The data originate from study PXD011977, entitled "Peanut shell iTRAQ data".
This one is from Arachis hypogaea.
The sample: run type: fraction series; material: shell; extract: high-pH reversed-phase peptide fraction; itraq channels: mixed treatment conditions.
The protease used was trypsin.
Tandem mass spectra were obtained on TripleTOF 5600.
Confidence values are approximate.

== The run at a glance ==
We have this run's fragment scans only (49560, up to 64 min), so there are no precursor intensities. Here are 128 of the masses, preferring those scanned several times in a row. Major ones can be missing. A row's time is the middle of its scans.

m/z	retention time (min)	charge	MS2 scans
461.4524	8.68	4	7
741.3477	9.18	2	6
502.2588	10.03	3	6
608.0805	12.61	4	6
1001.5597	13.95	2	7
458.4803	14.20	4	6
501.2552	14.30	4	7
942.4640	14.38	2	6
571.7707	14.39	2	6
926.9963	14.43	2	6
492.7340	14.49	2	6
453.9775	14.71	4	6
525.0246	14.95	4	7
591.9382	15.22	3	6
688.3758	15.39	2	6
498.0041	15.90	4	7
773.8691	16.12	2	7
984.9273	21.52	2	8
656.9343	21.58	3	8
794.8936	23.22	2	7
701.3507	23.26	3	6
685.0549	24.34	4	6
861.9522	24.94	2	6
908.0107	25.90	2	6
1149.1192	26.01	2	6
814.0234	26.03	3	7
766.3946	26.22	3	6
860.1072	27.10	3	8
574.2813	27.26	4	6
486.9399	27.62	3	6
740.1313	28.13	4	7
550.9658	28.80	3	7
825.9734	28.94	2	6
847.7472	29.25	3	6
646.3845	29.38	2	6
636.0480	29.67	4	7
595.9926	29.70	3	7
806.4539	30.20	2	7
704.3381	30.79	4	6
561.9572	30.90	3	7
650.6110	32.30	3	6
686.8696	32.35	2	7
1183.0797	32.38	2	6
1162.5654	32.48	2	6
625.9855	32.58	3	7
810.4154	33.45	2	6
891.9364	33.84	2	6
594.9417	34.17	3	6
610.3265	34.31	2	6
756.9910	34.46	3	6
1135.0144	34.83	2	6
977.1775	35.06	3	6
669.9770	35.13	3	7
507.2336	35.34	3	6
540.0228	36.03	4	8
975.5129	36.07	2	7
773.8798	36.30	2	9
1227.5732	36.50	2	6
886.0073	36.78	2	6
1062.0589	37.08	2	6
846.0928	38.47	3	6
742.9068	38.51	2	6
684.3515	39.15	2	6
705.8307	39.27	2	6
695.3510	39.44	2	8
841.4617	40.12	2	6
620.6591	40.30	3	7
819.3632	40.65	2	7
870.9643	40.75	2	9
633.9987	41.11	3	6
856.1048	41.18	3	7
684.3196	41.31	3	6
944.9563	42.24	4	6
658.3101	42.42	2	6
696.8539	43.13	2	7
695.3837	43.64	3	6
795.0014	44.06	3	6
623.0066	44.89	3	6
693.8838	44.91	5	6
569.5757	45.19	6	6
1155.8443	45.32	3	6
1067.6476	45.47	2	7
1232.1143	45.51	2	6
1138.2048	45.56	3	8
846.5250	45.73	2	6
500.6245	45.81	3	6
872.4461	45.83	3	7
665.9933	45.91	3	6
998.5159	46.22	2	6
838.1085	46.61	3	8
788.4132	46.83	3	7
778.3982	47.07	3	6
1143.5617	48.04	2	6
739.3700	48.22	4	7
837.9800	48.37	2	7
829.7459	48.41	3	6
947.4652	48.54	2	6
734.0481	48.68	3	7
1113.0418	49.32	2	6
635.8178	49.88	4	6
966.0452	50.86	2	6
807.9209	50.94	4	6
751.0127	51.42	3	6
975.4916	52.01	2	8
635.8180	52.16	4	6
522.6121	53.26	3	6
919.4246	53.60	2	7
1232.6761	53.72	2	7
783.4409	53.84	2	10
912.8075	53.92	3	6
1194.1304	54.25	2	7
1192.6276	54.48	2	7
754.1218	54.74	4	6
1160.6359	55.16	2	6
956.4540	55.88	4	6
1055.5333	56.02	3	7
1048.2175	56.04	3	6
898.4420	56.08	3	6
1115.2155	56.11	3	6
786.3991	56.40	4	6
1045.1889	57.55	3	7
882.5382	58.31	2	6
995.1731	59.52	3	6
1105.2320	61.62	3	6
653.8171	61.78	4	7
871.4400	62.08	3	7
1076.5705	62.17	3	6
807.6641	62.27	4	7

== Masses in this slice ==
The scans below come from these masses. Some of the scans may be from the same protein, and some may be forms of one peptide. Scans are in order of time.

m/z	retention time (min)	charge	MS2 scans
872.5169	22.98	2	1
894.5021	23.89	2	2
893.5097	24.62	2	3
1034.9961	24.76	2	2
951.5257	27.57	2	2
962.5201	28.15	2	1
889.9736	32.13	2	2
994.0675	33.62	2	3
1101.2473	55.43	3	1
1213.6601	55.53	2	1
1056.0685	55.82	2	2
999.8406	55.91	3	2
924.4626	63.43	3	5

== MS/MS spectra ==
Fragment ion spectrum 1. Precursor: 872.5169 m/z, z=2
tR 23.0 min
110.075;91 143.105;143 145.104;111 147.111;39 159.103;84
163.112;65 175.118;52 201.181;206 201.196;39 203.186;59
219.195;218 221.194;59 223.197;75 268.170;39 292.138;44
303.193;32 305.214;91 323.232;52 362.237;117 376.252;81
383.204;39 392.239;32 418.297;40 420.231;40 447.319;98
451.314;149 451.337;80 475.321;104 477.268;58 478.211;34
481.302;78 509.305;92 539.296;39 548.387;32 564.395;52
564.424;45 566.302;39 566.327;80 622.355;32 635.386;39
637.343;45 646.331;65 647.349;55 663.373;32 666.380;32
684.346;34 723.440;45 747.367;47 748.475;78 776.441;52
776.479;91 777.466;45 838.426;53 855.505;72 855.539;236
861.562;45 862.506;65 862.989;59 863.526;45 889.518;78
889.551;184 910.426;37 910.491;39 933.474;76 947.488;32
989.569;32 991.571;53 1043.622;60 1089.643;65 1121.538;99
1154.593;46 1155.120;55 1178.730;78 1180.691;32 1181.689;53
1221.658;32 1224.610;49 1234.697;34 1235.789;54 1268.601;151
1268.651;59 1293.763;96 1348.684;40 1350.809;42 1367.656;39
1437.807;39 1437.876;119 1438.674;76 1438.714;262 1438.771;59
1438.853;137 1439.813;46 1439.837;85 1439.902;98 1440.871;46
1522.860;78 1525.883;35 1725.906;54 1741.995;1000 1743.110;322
Peak annotations:
855.539: y5+
889.551: b6+
451.314: y1+
362.237: b1+
1293.763: b10+
509.305: b2+
776.479: b5+
305.214: intact tag
566.327: b3+
748.475: a5+
481.302: a2+
1043.622: b8+
1235.789: y9+
564.395: y2+
861.562: a6+
863.526: parent-H2O++
635.386: a4+
1180.691: b9+
663.373: b4+
Potential peptides:
1) [iTRAQ8plex]-GFGPLLPGHLK[iTRAQ8plex], almost certain
Source protein: Ornithine aminotransferase (Ahy_A03g010236, A0A445DM37)

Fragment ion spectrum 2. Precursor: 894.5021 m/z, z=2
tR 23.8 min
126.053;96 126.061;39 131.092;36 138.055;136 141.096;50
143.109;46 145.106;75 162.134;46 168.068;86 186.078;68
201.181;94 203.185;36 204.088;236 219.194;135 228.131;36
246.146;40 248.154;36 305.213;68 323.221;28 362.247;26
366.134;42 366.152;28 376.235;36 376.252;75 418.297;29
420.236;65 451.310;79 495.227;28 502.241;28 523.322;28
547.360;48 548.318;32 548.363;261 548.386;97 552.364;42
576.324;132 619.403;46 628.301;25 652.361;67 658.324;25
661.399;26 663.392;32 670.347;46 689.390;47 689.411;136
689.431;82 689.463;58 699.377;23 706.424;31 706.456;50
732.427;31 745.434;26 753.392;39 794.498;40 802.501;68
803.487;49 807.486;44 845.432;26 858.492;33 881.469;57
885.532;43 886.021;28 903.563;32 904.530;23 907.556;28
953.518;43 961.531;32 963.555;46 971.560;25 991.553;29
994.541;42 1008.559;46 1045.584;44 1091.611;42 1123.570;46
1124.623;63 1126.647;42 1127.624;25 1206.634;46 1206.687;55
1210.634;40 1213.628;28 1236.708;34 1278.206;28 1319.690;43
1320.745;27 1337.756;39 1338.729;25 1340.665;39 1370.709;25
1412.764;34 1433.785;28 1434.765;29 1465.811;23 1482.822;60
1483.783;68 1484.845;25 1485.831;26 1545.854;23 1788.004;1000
Peak annotations:
451.310: y1+
376.252: b1+
305.213: intact tag
652.361: b3+
881.469: b5+
1123.570: b7+
1319.690: b9-H2O+
885.532: parent-H2O++
552.364: y2+
994.541: b6+
794.498: y4+
753.392: b4+
1337.756: b9+
1236.708: b8+
1412.764: y9+
907.556: y5+
523.322: b2+
886.021: parent-NH3++
1320.745: b9-NH3+
Potential peptides:
1) [iTRAQ8plex]-AFETQLELTK[iTRAQ8plex], highly likely
Source protein: isoleucine--tRNA ligase (Ahy_A05g024756, A0A445D7A9)

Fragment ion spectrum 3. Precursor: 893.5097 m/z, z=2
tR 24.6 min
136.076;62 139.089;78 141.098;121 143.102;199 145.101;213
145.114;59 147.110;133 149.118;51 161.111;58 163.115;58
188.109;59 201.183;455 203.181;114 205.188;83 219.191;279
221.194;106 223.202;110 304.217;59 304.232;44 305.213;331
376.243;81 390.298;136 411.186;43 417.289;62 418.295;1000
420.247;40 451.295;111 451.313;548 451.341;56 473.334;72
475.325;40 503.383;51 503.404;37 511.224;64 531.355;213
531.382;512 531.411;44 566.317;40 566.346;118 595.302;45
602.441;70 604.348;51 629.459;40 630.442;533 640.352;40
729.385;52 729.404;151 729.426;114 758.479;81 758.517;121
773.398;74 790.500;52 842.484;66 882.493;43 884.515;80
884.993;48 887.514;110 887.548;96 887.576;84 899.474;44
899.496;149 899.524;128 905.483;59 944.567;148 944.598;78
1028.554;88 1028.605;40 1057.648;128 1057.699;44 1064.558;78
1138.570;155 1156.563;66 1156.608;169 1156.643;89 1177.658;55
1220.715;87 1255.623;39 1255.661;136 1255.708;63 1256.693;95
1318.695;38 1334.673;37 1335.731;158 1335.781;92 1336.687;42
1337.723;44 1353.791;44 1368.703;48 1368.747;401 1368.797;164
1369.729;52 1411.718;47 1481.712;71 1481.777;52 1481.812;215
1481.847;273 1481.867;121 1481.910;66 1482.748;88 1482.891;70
Peak annotations:
418.295: b1+
451.313: y1+
630.442: b3+
531.382: b2+
1368.747: y9+
305.213: intact tag
1156.608: y7+
1335.731: b9+
1138.570: y7-H2O+
729.404: y3+
944.567: b6+
1255.661: y8+
390.298: a1+
899.524: y5+
1057.648: b7+
758.517: b4+
566.346: y2+
887.548: b5+
1028.554: y6+
1220.715: b8+
884.515: parent-H2O++
602.441: a3+
842.484: y4+
136.076: immonium Y
1369.729: y9+ M+1
503.383: a2+
884.993: parent-NH3++
882.493: y5-NH3+
1318.695: b9-NH3+
Potential peptides:
1) [iTRAQ8plex]-ILVQEGIYDK[iTRAQ8plex], almost certain
Source protein: Succinate-semialdehyde dehydrogenase (Ahy_A07g035935, A0A445CEU3)

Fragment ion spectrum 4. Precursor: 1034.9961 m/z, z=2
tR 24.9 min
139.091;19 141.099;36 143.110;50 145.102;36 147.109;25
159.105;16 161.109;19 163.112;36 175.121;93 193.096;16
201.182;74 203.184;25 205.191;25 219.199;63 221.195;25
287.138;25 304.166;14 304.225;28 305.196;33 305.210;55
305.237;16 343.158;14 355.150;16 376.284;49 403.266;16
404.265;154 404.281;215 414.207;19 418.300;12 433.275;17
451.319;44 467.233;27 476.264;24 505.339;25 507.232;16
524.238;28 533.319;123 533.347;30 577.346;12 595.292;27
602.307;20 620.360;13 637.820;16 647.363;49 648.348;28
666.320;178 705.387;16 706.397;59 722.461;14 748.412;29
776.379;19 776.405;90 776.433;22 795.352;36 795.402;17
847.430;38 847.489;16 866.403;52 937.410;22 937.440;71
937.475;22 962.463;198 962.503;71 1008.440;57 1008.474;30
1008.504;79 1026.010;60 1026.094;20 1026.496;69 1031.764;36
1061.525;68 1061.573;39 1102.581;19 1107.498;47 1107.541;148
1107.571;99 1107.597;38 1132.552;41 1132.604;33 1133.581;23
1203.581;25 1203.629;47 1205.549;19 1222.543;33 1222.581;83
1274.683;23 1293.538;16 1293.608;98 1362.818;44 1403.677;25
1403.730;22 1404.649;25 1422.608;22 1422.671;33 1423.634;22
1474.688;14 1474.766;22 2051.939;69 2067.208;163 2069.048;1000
Peak annotations:
404.281: b1+
962.463: b6+
666.320: y6+
1107.541: y11+
533.319: b2+
1293.608: y13+
175.121: y1+
776.405: b4+
1222.581: y12+
937.440: y9+
1026.496: parent-NH3++
1061.525: b7+
1026.010: parent-H2O++
305.210: intact tag
866.403: y8+
647.363: b3+
376.284: a1+
1203.629: b9+
847.430: b5+
795.352: y7+
1132.604: b8+
1422.671: y14+
1008.474: y10+
748.412: a4+
524.238: y4+
595.292: y5+
467.233: y3+
505.339: a2+
287.138: y2-NH3+
1404.649: y14-H2O+
1403.677: b11+
1274.683: b10+
1474.766: b12+
1205.549: y12-NH3+
507.232: y4-NH3+
304.166: y2+
343.158: internal AAAE
Potential peptides:
1) [iTRAQ8plex]-VENEADVAAAEAAGYER, almost certain
Source protein: Aspartate/glutamate/uridylate kinase domain-containing protein (Ahy_A02g007068, A0A445EBI9)

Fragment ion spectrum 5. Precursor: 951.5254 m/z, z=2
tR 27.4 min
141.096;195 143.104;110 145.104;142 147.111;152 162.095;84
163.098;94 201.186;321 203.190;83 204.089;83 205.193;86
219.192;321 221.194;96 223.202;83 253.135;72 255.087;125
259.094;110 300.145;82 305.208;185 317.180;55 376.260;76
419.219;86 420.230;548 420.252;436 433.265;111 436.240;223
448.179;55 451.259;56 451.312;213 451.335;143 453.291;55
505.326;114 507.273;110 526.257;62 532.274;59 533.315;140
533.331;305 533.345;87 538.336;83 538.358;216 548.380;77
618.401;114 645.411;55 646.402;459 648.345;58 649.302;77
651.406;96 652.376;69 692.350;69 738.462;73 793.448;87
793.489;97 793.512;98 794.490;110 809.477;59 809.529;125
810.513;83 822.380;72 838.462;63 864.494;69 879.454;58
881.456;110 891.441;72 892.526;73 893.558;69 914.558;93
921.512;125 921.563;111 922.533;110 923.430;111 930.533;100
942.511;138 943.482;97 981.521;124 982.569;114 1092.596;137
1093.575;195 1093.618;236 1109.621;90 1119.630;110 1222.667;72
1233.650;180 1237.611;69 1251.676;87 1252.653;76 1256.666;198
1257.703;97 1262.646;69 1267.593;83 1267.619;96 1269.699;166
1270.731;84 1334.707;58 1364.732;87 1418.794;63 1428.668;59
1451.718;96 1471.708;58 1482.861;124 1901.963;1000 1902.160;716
Peak annotations:
420.230: b1+
646.402: b3+
533.331: b2+
538.358: y2+
451.312: y1+
1256.666: y9+
1093.575: b7+
305.208: intact tag
1233.650: b9-H2O+
942.511: parent-H2O++
1092.596: y8-NH3+
921.512: b5+
809.529: y5+
981.521: y7+
1482.861: y11+
618.401: a3+
505.326: a2+
793.489: b4+
651.406: y3+
1451.718: b11+
1109.621: y8+
1364.732: b10+
1251.676: b9+
738.462: y4+
448.179: internal FQGD
Potential peptides:
1) [iTRAQ8plex]-DLIFQGDASISK[iTRAQ8plex], almost certain
Source protein: Legume lectin domain-containing protein (Ahy_A07g036504, A0A445CGB9)

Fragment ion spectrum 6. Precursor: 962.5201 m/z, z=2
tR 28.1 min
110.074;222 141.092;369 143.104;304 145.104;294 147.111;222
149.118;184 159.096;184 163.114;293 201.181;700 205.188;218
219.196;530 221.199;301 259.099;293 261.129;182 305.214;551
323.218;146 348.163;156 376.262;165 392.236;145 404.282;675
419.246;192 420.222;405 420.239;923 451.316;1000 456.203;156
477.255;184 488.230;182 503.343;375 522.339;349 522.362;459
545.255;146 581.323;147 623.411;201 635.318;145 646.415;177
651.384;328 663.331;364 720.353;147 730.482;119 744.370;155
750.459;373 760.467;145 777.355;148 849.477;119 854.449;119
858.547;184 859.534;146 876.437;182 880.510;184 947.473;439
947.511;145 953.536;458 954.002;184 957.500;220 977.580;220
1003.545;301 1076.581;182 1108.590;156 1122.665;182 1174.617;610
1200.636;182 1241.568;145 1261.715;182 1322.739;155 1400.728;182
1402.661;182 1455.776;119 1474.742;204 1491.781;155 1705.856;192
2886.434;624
Peak annotations:
451.316: y1+
420.239: b1+
1174.617: b9+
522.362: y2+
953.536: parent-H2O++
947.473: b7+
750.459: y4+
663.331: b3+
651.384: y3+
977.580: y6+
477.255: b2+
954.002: parent-NH3++
876.437: b6+
1261.715: y10+
777.355: b5+
720.353: b4+
392.236: a1+
635.318: a3+
1455.776: b12-H2O+
Potential peptides:
1) [iTRAQ8plex]-N[Deamidated]GWGGVAQVVEAK[iTRAQ8plex], almost certain
Source protein: Alpha/beta hydrolase fold-3 domain-containing protein (Ahy_A10g049302, A0A445B6W4)

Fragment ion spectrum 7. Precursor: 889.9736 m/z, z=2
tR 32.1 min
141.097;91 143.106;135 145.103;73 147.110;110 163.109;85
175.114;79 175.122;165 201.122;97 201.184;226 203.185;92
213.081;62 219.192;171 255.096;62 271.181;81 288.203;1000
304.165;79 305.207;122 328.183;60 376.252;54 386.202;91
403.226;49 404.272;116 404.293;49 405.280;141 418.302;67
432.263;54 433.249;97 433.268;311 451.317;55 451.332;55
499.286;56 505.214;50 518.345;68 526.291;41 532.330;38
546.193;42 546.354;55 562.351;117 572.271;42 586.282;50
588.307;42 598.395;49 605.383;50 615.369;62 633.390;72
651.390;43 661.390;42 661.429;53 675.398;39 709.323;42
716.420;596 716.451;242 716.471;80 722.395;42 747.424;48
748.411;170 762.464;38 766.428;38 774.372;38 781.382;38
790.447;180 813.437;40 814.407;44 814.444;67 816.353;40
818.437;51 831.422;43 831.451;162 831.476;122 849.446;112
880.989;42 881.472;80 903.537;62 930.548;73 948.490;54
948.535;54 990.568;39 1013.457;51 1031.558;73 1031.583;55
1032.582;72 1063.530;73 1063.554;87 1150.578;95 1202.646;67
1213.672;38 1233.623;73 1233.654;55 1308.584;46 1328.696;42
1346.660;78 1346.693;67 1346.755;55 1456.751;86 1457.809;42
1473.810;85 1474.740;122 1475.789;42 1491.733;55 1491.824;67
Peak annotations:
288.203: y2+
716.420: y6+
433.268: b1+
748.411: b4+
175.122: y1+
831.451: y7+
405.280: a1+
305.207: intact tag
1474.740: b11-NH3+
849.446: b5+
201.122: internal LS
1150.578: b8+
386.202: y3-NH3+
1063.554: b7+
1473.810: b11-H2O+
271.181: y2-NH3+
881.472: parent-NH3++
930.548: y8+
1233.623: y11+
633.390: b3+
518.345: a2+
1346.693: y12+
814.444: y7-NH3+
1491.824: b11+
615.369: b3-H2O+
499.286: y4-NH3+
1031.583: y9+
546.354: b2+
948.535: b6+
605.383: a3+
403.226: y3+
880.989: parent-H2O++
1328.696: y12-H2O+
813.437: y7-H2O+
Potential peptides:
1) [iTRAQ8plex]-QLSDTVN[Deamidated]SLLDLR, almost certain
Source protein: Aspartate/glutamate/uridylate kinase domain-containing protein (Ahy_A02g007068, A0A445EBI9)

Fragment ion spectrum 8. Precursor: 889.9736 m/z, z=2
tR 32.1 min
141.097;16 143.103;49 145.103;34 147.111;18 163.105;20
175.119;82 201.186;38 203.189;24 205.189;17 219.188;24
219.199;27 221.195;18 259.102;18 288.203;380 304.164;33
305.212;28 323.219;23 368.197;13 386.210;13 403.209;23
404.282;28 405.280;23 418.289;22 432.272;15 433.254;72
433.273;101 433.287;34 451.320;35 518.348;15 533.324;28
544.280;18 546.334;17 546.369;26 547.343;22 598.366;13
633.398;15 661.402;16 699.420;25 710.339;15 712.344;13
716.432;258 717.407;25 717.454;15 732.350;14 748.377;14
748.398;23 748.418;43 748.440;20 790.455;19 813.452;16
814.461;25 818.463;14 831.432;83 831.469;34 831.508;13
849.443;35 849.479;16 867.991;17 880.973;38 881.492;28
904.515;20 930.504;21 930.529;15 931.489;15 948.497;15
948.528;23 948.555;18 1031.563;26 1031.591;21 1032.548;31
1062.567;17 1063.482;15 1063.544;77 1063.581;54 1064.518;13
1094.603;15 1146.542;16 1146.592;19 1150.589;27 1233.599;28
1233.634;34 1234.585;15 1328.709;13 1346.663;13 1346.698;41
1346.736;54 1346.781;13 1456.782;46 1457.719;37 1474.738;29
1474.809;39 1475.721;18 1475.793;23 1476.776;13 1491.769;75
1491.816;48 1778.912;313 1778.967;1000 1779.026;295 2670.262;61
The same precursor as scan 7 and at about the same time. Recurring here: scan 7's y1+, y2+, y6+, y7+, y8+, y9+, y11+ and y12+.
Peak annotations:
1778.967: parent+
288.203: y2+
716.432: y6+
433.273: b1+
175.119: y1+
1063.544: b7+
1491.769: b11+
748.418: b4+
1346.698: y12+
880.973: parent-H2O++
831.469: y7+
1233.634: y11+
1474.738: b11-NH3+
881.492: parent-NH3++
305.212: intact tag
1150.589: b8+
1031.563: y9+
546.369: b2+
699.420: y6-NH3+
814.461: y7-NH3+
948.528: b6+
405.280: a1+
1146.592: y10+
1475.721: b11-NH3+ M+1
849.479: b5+
813.452: y7-H2O+
930.529: y8+
931.489: b6-NH3+
518.348: a2+
633.398: b3+
1328.709: y12-H2O+
386.210: y3-NH3+
Potential peptides:
1) [iTRAQ8plex]-QLSDTVN[Deamidated]SLLDLR, almost certain
Source protein: Aspartate/glutamate/uridylate kinase domain-containing protein (Ahy_A02g007068, A0A445EBI9)

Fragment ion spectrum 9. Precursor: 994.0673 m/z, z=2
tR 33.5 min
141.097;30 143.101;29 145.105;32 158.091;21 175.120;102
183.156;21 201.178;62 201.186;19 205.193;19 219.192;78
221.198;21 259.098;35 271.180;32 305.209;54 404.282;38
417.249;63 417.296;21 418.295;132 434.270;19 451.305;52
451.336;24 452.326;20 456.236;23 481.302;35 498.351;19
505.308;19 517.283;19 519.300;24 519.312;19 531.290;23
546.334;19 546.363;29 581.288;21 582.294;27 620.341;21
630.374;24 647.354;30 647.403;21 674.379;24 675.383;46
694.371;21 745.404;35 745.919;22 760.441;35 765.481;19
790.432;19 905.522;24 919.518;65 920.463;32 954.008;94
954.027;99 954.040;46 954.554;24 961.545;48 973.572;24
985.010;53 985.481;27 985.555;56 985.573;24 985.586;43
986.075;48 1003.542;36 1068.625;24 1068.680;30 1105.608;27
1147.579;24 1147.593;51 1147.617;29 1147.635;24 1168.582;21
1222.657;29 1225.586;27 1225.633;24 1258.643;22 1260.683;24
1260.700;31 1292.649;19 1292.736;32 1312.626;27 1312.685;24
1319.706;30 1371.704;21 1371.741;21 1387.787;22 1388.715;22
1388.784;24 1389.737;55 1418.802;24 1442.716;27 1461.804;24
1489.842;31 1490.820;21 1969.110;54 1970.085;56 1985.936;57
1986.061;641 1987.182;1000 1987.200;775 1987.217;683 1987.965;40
Peak annotations:
1987.182: parent+
418.295: b1+
175.120: y1+
919.518: b5+
305.209: intact tag
986.075: parent-NH3++ M+1
481.302: y4-NH3+
745.404: b11++
271.180: y2-NH3+
1489.842: b11+
1319.706: b9+
1068.680: y10+
1222.657: b8+
985.573: parent-NH3++
1147.635: b7-H2O+
1418.802: b10+
745.919: b11++ M+1
158.091: y1-NH3+
765.481: y7+
498.351: y4+
Potential peptides:
1) [iTRAQ8plex]-ISREEVFGPVAPLLR, highly likely
Source protein: Succinate-semialdehyde dehydrogenase (Ahy_A07g035935, A0A445CEU3)

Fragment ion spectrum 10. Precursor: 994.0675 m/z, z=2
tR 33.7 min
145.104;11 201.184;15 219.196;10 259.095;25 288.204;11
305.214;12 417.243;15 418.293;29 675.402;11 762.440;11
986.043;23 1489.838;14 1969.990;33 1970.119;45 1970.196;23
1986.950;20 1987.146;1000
Peak annotations:
1987.146: parent+
418.293: b1+
1489.838: b11+
305.214: intact tag
288.204: y2+
Potential peptides:
1) [iTRAQ8plex]-ISREEVFGPVAPLLR, about even
Source protein: Succinate-semialdehyde dehydrogenase (Ahy_A07g035935, A0A445CEU3), if the peptide is right

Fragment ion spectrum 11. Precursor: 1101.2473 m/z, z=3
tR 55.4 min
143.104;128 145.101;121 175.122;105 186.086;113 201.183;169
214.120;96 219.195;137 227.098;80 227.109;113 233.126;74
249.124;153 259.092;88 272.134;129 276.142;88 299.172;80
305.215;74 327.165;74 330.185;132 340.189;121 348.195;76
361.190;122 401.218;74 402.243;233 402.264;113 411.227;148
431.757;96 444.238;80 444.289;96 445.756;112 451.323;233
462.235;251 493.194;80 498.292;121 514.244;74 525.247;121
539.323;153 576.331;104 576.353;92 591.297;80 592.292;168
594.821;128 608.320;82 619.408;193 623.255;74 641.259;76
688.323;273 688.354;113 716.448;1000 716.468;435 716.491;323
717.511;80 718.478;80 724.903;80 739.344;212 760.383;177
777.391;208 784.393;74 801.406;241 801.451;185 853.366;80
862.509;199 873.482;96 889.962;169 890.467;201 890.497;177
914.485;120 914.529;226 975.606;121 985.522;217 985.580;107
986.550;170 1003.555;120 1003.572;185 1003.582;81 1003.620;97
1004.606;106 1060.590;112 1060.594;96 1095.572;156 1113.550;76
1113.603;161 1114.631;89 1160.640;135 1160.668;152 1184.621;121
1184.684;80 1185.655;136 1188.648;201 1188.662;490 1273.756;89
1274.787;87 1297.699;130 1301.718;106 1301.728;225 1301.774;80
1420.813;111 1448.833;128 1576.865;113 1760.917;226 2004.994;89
Peak annotations:
1188.662: b8+
688.323: y6+
801.406: y7+
402.243: y3+
1760.917: b13-H2O+
1301.728: b9+
985.522: y9+
777.391: b4+
890.467: b13++ M+1
760.383: b4-NH3+
890.497: b5+
986.550: b6-NH3+
889.962: b13++
1113.603: y10+
1095.572: parent-NH3+++
1160.668: a8+
1185.655: b19-H2O++
1297.699: y12+
272.134: y2-NH3+
594.821: b8++
1448.833: b10+
340.189: internal PEL
1184.621: y11+
914.485: y8+
1576.865: b11+
445.756: b5++
1420.813: a10+
985.580: b6-H2O+
175.122: y1+
576.331: b2+
1060.594: b7+
873.482: b5-NH3+
2004.994: b15+
1003.582: b6+
299.172: internal IGQ
724.903: b10++
401.218: y7++
784.393: y7-NH3+
305.215: intact tag
Potential peptides:
1) [iTRAQ8plex]-RDSNLIGQLFQSDPELAQAILGNDLNR, almost certain
Source protein: DNA damage-inducible protein 1 (Ahy_B01g051988, A0A445AN92)

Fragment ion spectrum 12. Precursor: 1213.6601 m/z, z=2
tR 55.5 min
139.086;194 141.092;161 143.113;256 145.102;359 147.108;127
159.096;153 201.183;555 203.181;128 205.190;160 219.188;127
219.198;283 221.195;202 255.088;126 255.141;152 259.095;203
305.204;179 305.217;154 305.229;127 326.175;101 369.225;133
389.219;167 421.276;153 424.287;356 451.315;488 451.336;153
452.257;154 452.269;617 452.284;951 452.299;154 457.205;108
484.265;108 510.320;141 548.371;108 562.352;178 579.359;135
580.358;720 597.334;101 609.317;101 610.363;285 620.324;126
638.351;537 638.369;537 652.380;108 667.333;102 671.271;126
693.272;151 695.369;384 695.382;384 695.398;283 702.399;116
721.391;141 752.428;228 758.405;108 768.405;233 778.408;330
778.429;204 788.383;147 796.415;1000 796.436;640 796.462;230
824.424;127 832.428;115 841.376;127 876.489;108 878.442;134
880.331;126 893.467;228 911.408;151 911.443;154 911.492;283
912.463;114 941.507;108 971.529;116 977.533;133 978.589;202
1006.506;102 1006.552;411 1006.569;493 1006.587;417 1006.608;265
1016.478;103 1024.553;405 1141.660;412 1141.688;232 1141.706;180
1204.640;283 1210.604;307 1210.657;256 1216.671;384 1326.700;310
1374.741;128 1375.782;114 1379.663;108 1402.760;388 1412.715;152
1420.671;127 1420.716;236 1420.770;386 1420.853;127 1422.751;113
Peak annotations:
452.284: b1+
580.358: y2+
796.436: b4+
638.369: b2+
1006.569: b6+
451.315: y1+
1006.552: y6-H2O+
1024.553: y6+
1402.760: b9+
1420.770: y9+
695.382: b3+
1216.671: b8+
424.287: a1+
1210.604: y7+
610.363: a2+
1204.640: parent-H2O++
893.467: b5+
778.429: b4-H2O+
562.352: y2-H2O+
911.443: y5+
421.276: internal PLPL
824.424: y4+
702.399: y9-NH3++
758.405: y10-H2O++
597.334: internal PLWIS
Potential peptides:
1) [iTRAQ8plex]-FWGTPLPLWISEDEK[iTRAQ8plex], almost certain
Source protein: isoleucine--tRNA ligase (Ahy_A05g024756, A0A445D7A9)

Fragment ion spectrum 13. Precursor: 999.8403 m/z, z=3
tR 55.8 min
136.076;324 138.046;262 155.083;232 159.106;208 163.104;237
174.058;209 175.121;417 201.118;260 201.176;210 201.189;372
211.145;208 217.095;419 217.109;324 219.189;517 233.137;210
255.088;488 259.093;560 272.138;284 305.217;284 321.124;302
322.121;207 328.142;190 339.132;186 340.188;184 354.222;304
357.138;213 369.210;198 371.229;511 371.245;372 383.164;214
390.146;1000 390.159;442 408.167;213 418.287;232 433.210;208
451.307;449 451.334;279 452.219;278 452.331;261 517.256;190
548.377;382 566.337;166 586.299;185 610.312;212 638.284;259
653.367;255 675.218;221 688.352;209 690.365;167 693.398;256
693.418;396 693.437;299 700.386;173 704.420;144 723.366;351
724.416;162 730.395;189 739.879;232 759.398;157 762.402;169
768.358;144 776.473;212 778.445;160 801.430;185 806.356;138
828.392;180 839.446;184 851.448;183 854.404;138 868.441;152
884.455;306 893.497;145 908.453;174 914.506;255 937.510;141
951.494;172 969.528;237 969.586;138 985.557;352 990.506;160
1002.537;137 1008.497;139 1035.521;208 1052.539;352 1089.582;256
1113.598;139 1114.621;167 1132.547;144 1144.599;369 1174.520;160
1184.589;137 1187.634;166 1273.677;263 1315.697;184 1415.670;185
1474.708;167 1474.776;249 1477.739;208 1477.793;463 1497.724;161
Compared with scan 11, this peptide measures about 304.22 Da lighter. The peaks in common include scan 11's y1+, y8+ and y10+. Moved by the same mass: scan 11's b8+ to 884.455, b10+ to 1144.599.
Peak annotations:
175.121: y1+
1144.599: b10+
985.557: y9+
884.455: b8+
272.138: b2+
914.506: y8+
688.352: y6+
517.256: y4+
586.299: b5+
801.430: y7+
762.402: y14++
1474.708: b13+
1113.598: y10+
854.404: y16-H2O++
Potential peptides:
1) RDSNLIGQLFQSDPELAQAILGNDLNR, highly likely
Source protein: DNA damage-inducible protein 1 (Ahy_B01g051988, A0A445AN92)

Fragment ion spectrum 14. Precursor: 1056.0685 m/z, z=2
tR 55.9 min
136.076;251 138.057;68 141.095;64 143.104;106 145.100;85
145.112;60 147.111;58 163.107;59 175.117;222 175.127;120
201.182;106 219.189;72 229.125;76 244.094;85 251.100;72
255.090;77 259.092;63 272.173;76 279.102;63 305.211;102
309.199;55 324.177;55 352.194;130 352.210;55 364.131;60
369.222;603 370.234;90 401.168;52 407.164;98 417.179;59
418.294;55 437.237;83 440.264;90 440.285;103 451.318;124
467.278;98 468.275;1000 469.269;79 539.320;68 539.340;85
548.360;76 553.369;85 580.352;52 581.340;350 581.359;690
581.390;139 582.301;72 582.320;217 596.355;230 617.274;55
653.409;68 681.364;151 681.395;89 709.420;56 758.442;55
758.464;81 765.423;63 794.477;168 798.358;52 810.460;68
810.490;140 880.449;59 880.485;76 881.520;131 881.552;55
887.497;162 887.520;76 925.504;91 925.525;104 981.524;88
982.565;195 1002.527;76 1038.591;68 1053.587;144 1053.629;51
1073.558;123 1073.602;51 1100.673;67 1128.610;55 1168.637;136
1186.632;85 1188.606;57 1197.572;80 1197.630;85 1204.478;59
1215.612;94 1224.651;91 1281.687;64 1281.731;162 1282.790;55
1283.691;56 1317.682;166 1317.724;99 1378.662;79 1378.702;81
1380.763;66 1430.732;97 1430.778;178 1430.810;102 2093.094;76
Peak annotations:
468.275: b1+
136.076: immonium Y
175.117: y1+
582.320: b2+
1430.778: y13+
794.477: b4+
1317.682: y12+
887.497: y8+
1168.637: y11-H2O+
1073.558: y10+
440.285: a1+
305.211: intact tag
925.504: b5+
1224.651: b8+
681.395: b3+
1186.632: y11+
229.125: y2-NH3+
1002.527: y9+
653.409: a3+
1038.591: b6+
765.423: y14++
758.442: y7+
Potential peptides:
1) [iTRAQ8plex]-YNVLMIADEIQTGLAR, almost certain
Source protein: Ornithine aminotransferase (Ahy_A03g010236, A0A445DM37)

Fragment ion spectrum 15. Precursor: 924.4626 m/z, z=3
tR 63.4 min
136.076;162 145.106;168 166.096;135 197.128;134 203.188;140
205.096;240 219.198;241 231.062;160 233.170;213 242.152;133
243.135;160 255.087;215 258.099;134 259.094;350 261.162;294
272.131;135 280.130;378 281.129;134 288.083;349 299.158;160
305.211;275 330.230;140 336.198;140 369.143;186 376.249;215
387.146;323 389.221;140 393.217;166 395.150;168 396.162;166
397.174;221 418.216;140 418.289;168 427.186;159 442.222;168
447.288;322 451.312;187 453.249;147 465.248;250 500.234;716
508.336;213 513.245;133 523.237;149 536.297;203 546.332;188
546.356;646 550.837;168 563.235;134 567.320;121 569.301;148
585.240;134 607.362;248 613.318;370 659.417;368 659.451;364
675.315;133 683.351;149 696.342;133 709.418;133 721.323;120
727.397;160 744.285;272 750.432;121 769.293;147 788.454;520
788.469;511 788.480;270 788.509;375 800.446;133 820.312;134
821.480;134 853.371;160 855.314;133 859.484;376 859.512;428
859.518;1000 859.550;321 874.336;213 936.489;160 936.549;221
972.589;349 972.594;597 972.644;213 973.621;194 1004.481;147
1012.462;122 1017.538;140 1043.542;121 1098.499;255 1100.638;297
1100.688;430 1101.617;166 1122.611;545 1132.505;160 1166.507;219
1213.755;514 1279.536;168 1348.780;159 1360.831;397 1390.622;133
Peak annotations:
859.518: b6+
546.356: b3+
972.594: b7+
1213.755: b9+
1360.831: b10+
280.130: y3+
659.451: b4+
387.146: internal EEQ
447.288: b2+
1100.638: b8+
305.211: intact tag
788.480: b5+
465.248: internal GFLF
376.249: b1+
369.143: internal EEQ-H2O
1279.536: y13-NH3+
393.217: y4+
389.221: internal QLF
281.129: y3+ M+1
Potential peptides:
1) [iTRAQ8plex]-AAVIEALQLFN[Deamidated]GNEEQAAGFLFGG, about even
2) [iTRAQ8plex]-AAVIEALQLFNGNEEQAAGFLFGG isolated at M+1, less likely
3) [iTRAQ8plex]-AAVIEALQLFNGN[Deamidated]EEQAAGFLFGG, less likely
Either deamidation, or the instrument picked a heavier isotope.
Source protein: DNA damage-inducible protein 1 (Ahy_B01g051988, A0A445AN92)

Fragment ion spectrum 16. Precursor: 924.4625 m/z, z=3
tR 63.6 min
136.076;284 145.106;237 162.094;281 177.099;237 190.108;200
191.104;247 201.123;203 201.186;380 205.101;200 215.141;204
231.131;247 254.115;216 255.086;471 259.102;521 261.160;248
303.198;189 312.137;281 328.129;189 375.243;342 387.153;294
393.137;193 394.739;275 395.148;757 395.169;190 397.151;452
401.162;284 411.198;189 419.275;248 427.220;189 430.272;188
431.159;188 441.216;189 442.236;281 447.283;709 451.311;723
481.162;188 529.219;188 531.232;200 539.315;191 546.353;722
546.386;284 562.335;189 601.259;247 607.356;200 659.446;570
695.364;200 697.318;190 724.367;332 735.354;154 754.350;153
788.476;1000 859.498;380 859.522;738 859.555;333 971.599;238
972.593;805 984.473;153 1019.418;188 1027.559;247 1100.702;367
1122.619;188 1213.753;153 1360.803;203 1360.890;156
Peak annotations:
788.476: b5+
972.593: b7+
859.522: b6+
546.353: b3+
447.283: b2+
659.446: b4+
387.153: internal EEQ
1360.803: b10+
1213.753: b9+
Potential peptides:
1) [iTRAQ8plex]-AAVIEALQLFN[Deamidated]GNEEQAAGFLFGG, about even
2) [iTRAQ8plex]-AAVIEALQLFNGNEEQAAGFLFGG isolated at M+1, less likely
3) [iTRAQ8plex]-AAVIEALQLFNGN[Deamidated]EEQAAGFLFGG, less likely
Either deamidation, or the instrument picked a heavier isotope.
Source protein: DNA damage-inducible protein 1 (Ahy_B01g051988, A0A445AN92)

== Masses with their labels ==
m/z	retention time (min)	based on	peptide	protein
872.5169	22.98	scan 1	[iTRAQ8plex]-GFGPLLPGHLK[iTRAQ8plex]	Ornithine aminotransferase (A0A445DM37)
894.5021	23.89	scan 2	[iTRAQ8plex]-AFETQLELTK[iTRAQ8plex]	isoleucine--tRNA ligase (A0A445D7A9)
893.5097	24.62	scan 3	[iTRAQ8plex]-ILVQEGIYDK[iTRAQ8plex]	Succinate-semialdehyde dehydrogenase (A0A445CEU3)
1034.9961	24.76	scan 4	[iTRAQ8plex]-VENEADVAAAEAAGYER	Aspartate/glutamate/uridylate kinase domain-containing protein (A0A445EBI9)
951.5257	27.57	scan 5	[iTRAQ8plex]-DLIFQGDASISK[iTRAQ8plex]	Legume lectin domain-containing protein (A0A445CGB9)
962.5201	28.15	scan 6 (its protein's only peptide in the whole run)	[iTRAQ8plex]-N[Deamidated]GWGGVAQVVEAK[iTRAQ8plex]	Alpha/beta hydrolase fold-3 domain-containing protein (A0A445B6W4) (rests on one peptide)
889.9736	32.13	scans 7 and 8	[iTRAQ8plex]-QLSDTVN[Deamidated]SLLDLR	Aspartate/glutamate/uridylate kinase domain-containing protein (A0A445EBI9)
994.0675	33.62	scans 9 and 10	[iTRAQ8plex]-ISREEVFGPVAPLLR	Succinate-semialdehyde dehydrogenase (A0A445CEU3)
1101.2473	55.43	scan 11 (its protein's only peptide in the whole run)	[iTRAQ8plex]-RDSNLIGQLFQSDPELAQAILGNDLNR	DNA damage-inducible protein 1 (A0A445AN92) (rests on one peptide)
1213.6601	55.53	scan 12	[iTRAQ8plex]-FWGTPLPLWISEDEK[iTRAQ8plex]	isoleucine--tRNA ligase (A0A445D7A9)
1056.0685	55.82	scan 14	[iTRAQ8plex]-YNVLMIADEIQTGLAR	Ornithine aminotransferase (A0A445DM37)
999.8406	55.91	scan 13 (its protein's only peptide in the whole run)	RDSNLIGQLFQSDPELAQAILGNDLNR	DNA damage-inducible protein 1 (A0A445AN92) (rests on one peptide)
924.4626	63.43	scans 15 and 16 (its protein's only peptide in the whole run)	[iTRAQ8plex]-AAVIEALQLFN[Deamidated]GNEEQAAGFLFGG (uncertain)	DNA damage-inducible protein 1 (A0A445AN92) (rests on one peptide)

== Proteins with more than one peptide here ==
- Scans 1 and 14: 2 peptides of Ornithine aminotransferase (Ahy_A03g010236, A0A445DM37). These scans cover residues 190-200 and 252-267 of its 472 residues.
- Scans 2 and 12: 2 peptides of isoleucine--tRNA ligase (Ahy_A05g024756, A0A445D7A9). These scans cover residues 28-37 and 494-508 of its 1195 residues.
- Scans 3 and 9: 2 peptides of Succinate-semialdehyde dehydrogenase (Ahy_A07g035935, A0A445CEU3). These scans cover residues 348-357 and 435-449 of its 539 residues. Scan 10 may belong here too.
- Scans 4, 7 and 8: 2 peptides of Aspartate/glutamate/uridylate kinase domain-containing protein (Ahy_A02g007068, A0A445EBI9). These scans cover residues 175-187 and 376-392 of its 408 residues.
- Scans 11, 13, 15 and 16: 2 peptides of DNA damage-inducible protein 1 (Ahy_B01g051988, A0A445AN92). These scans cover residues 111-137 and 390-413 of its 413 residues.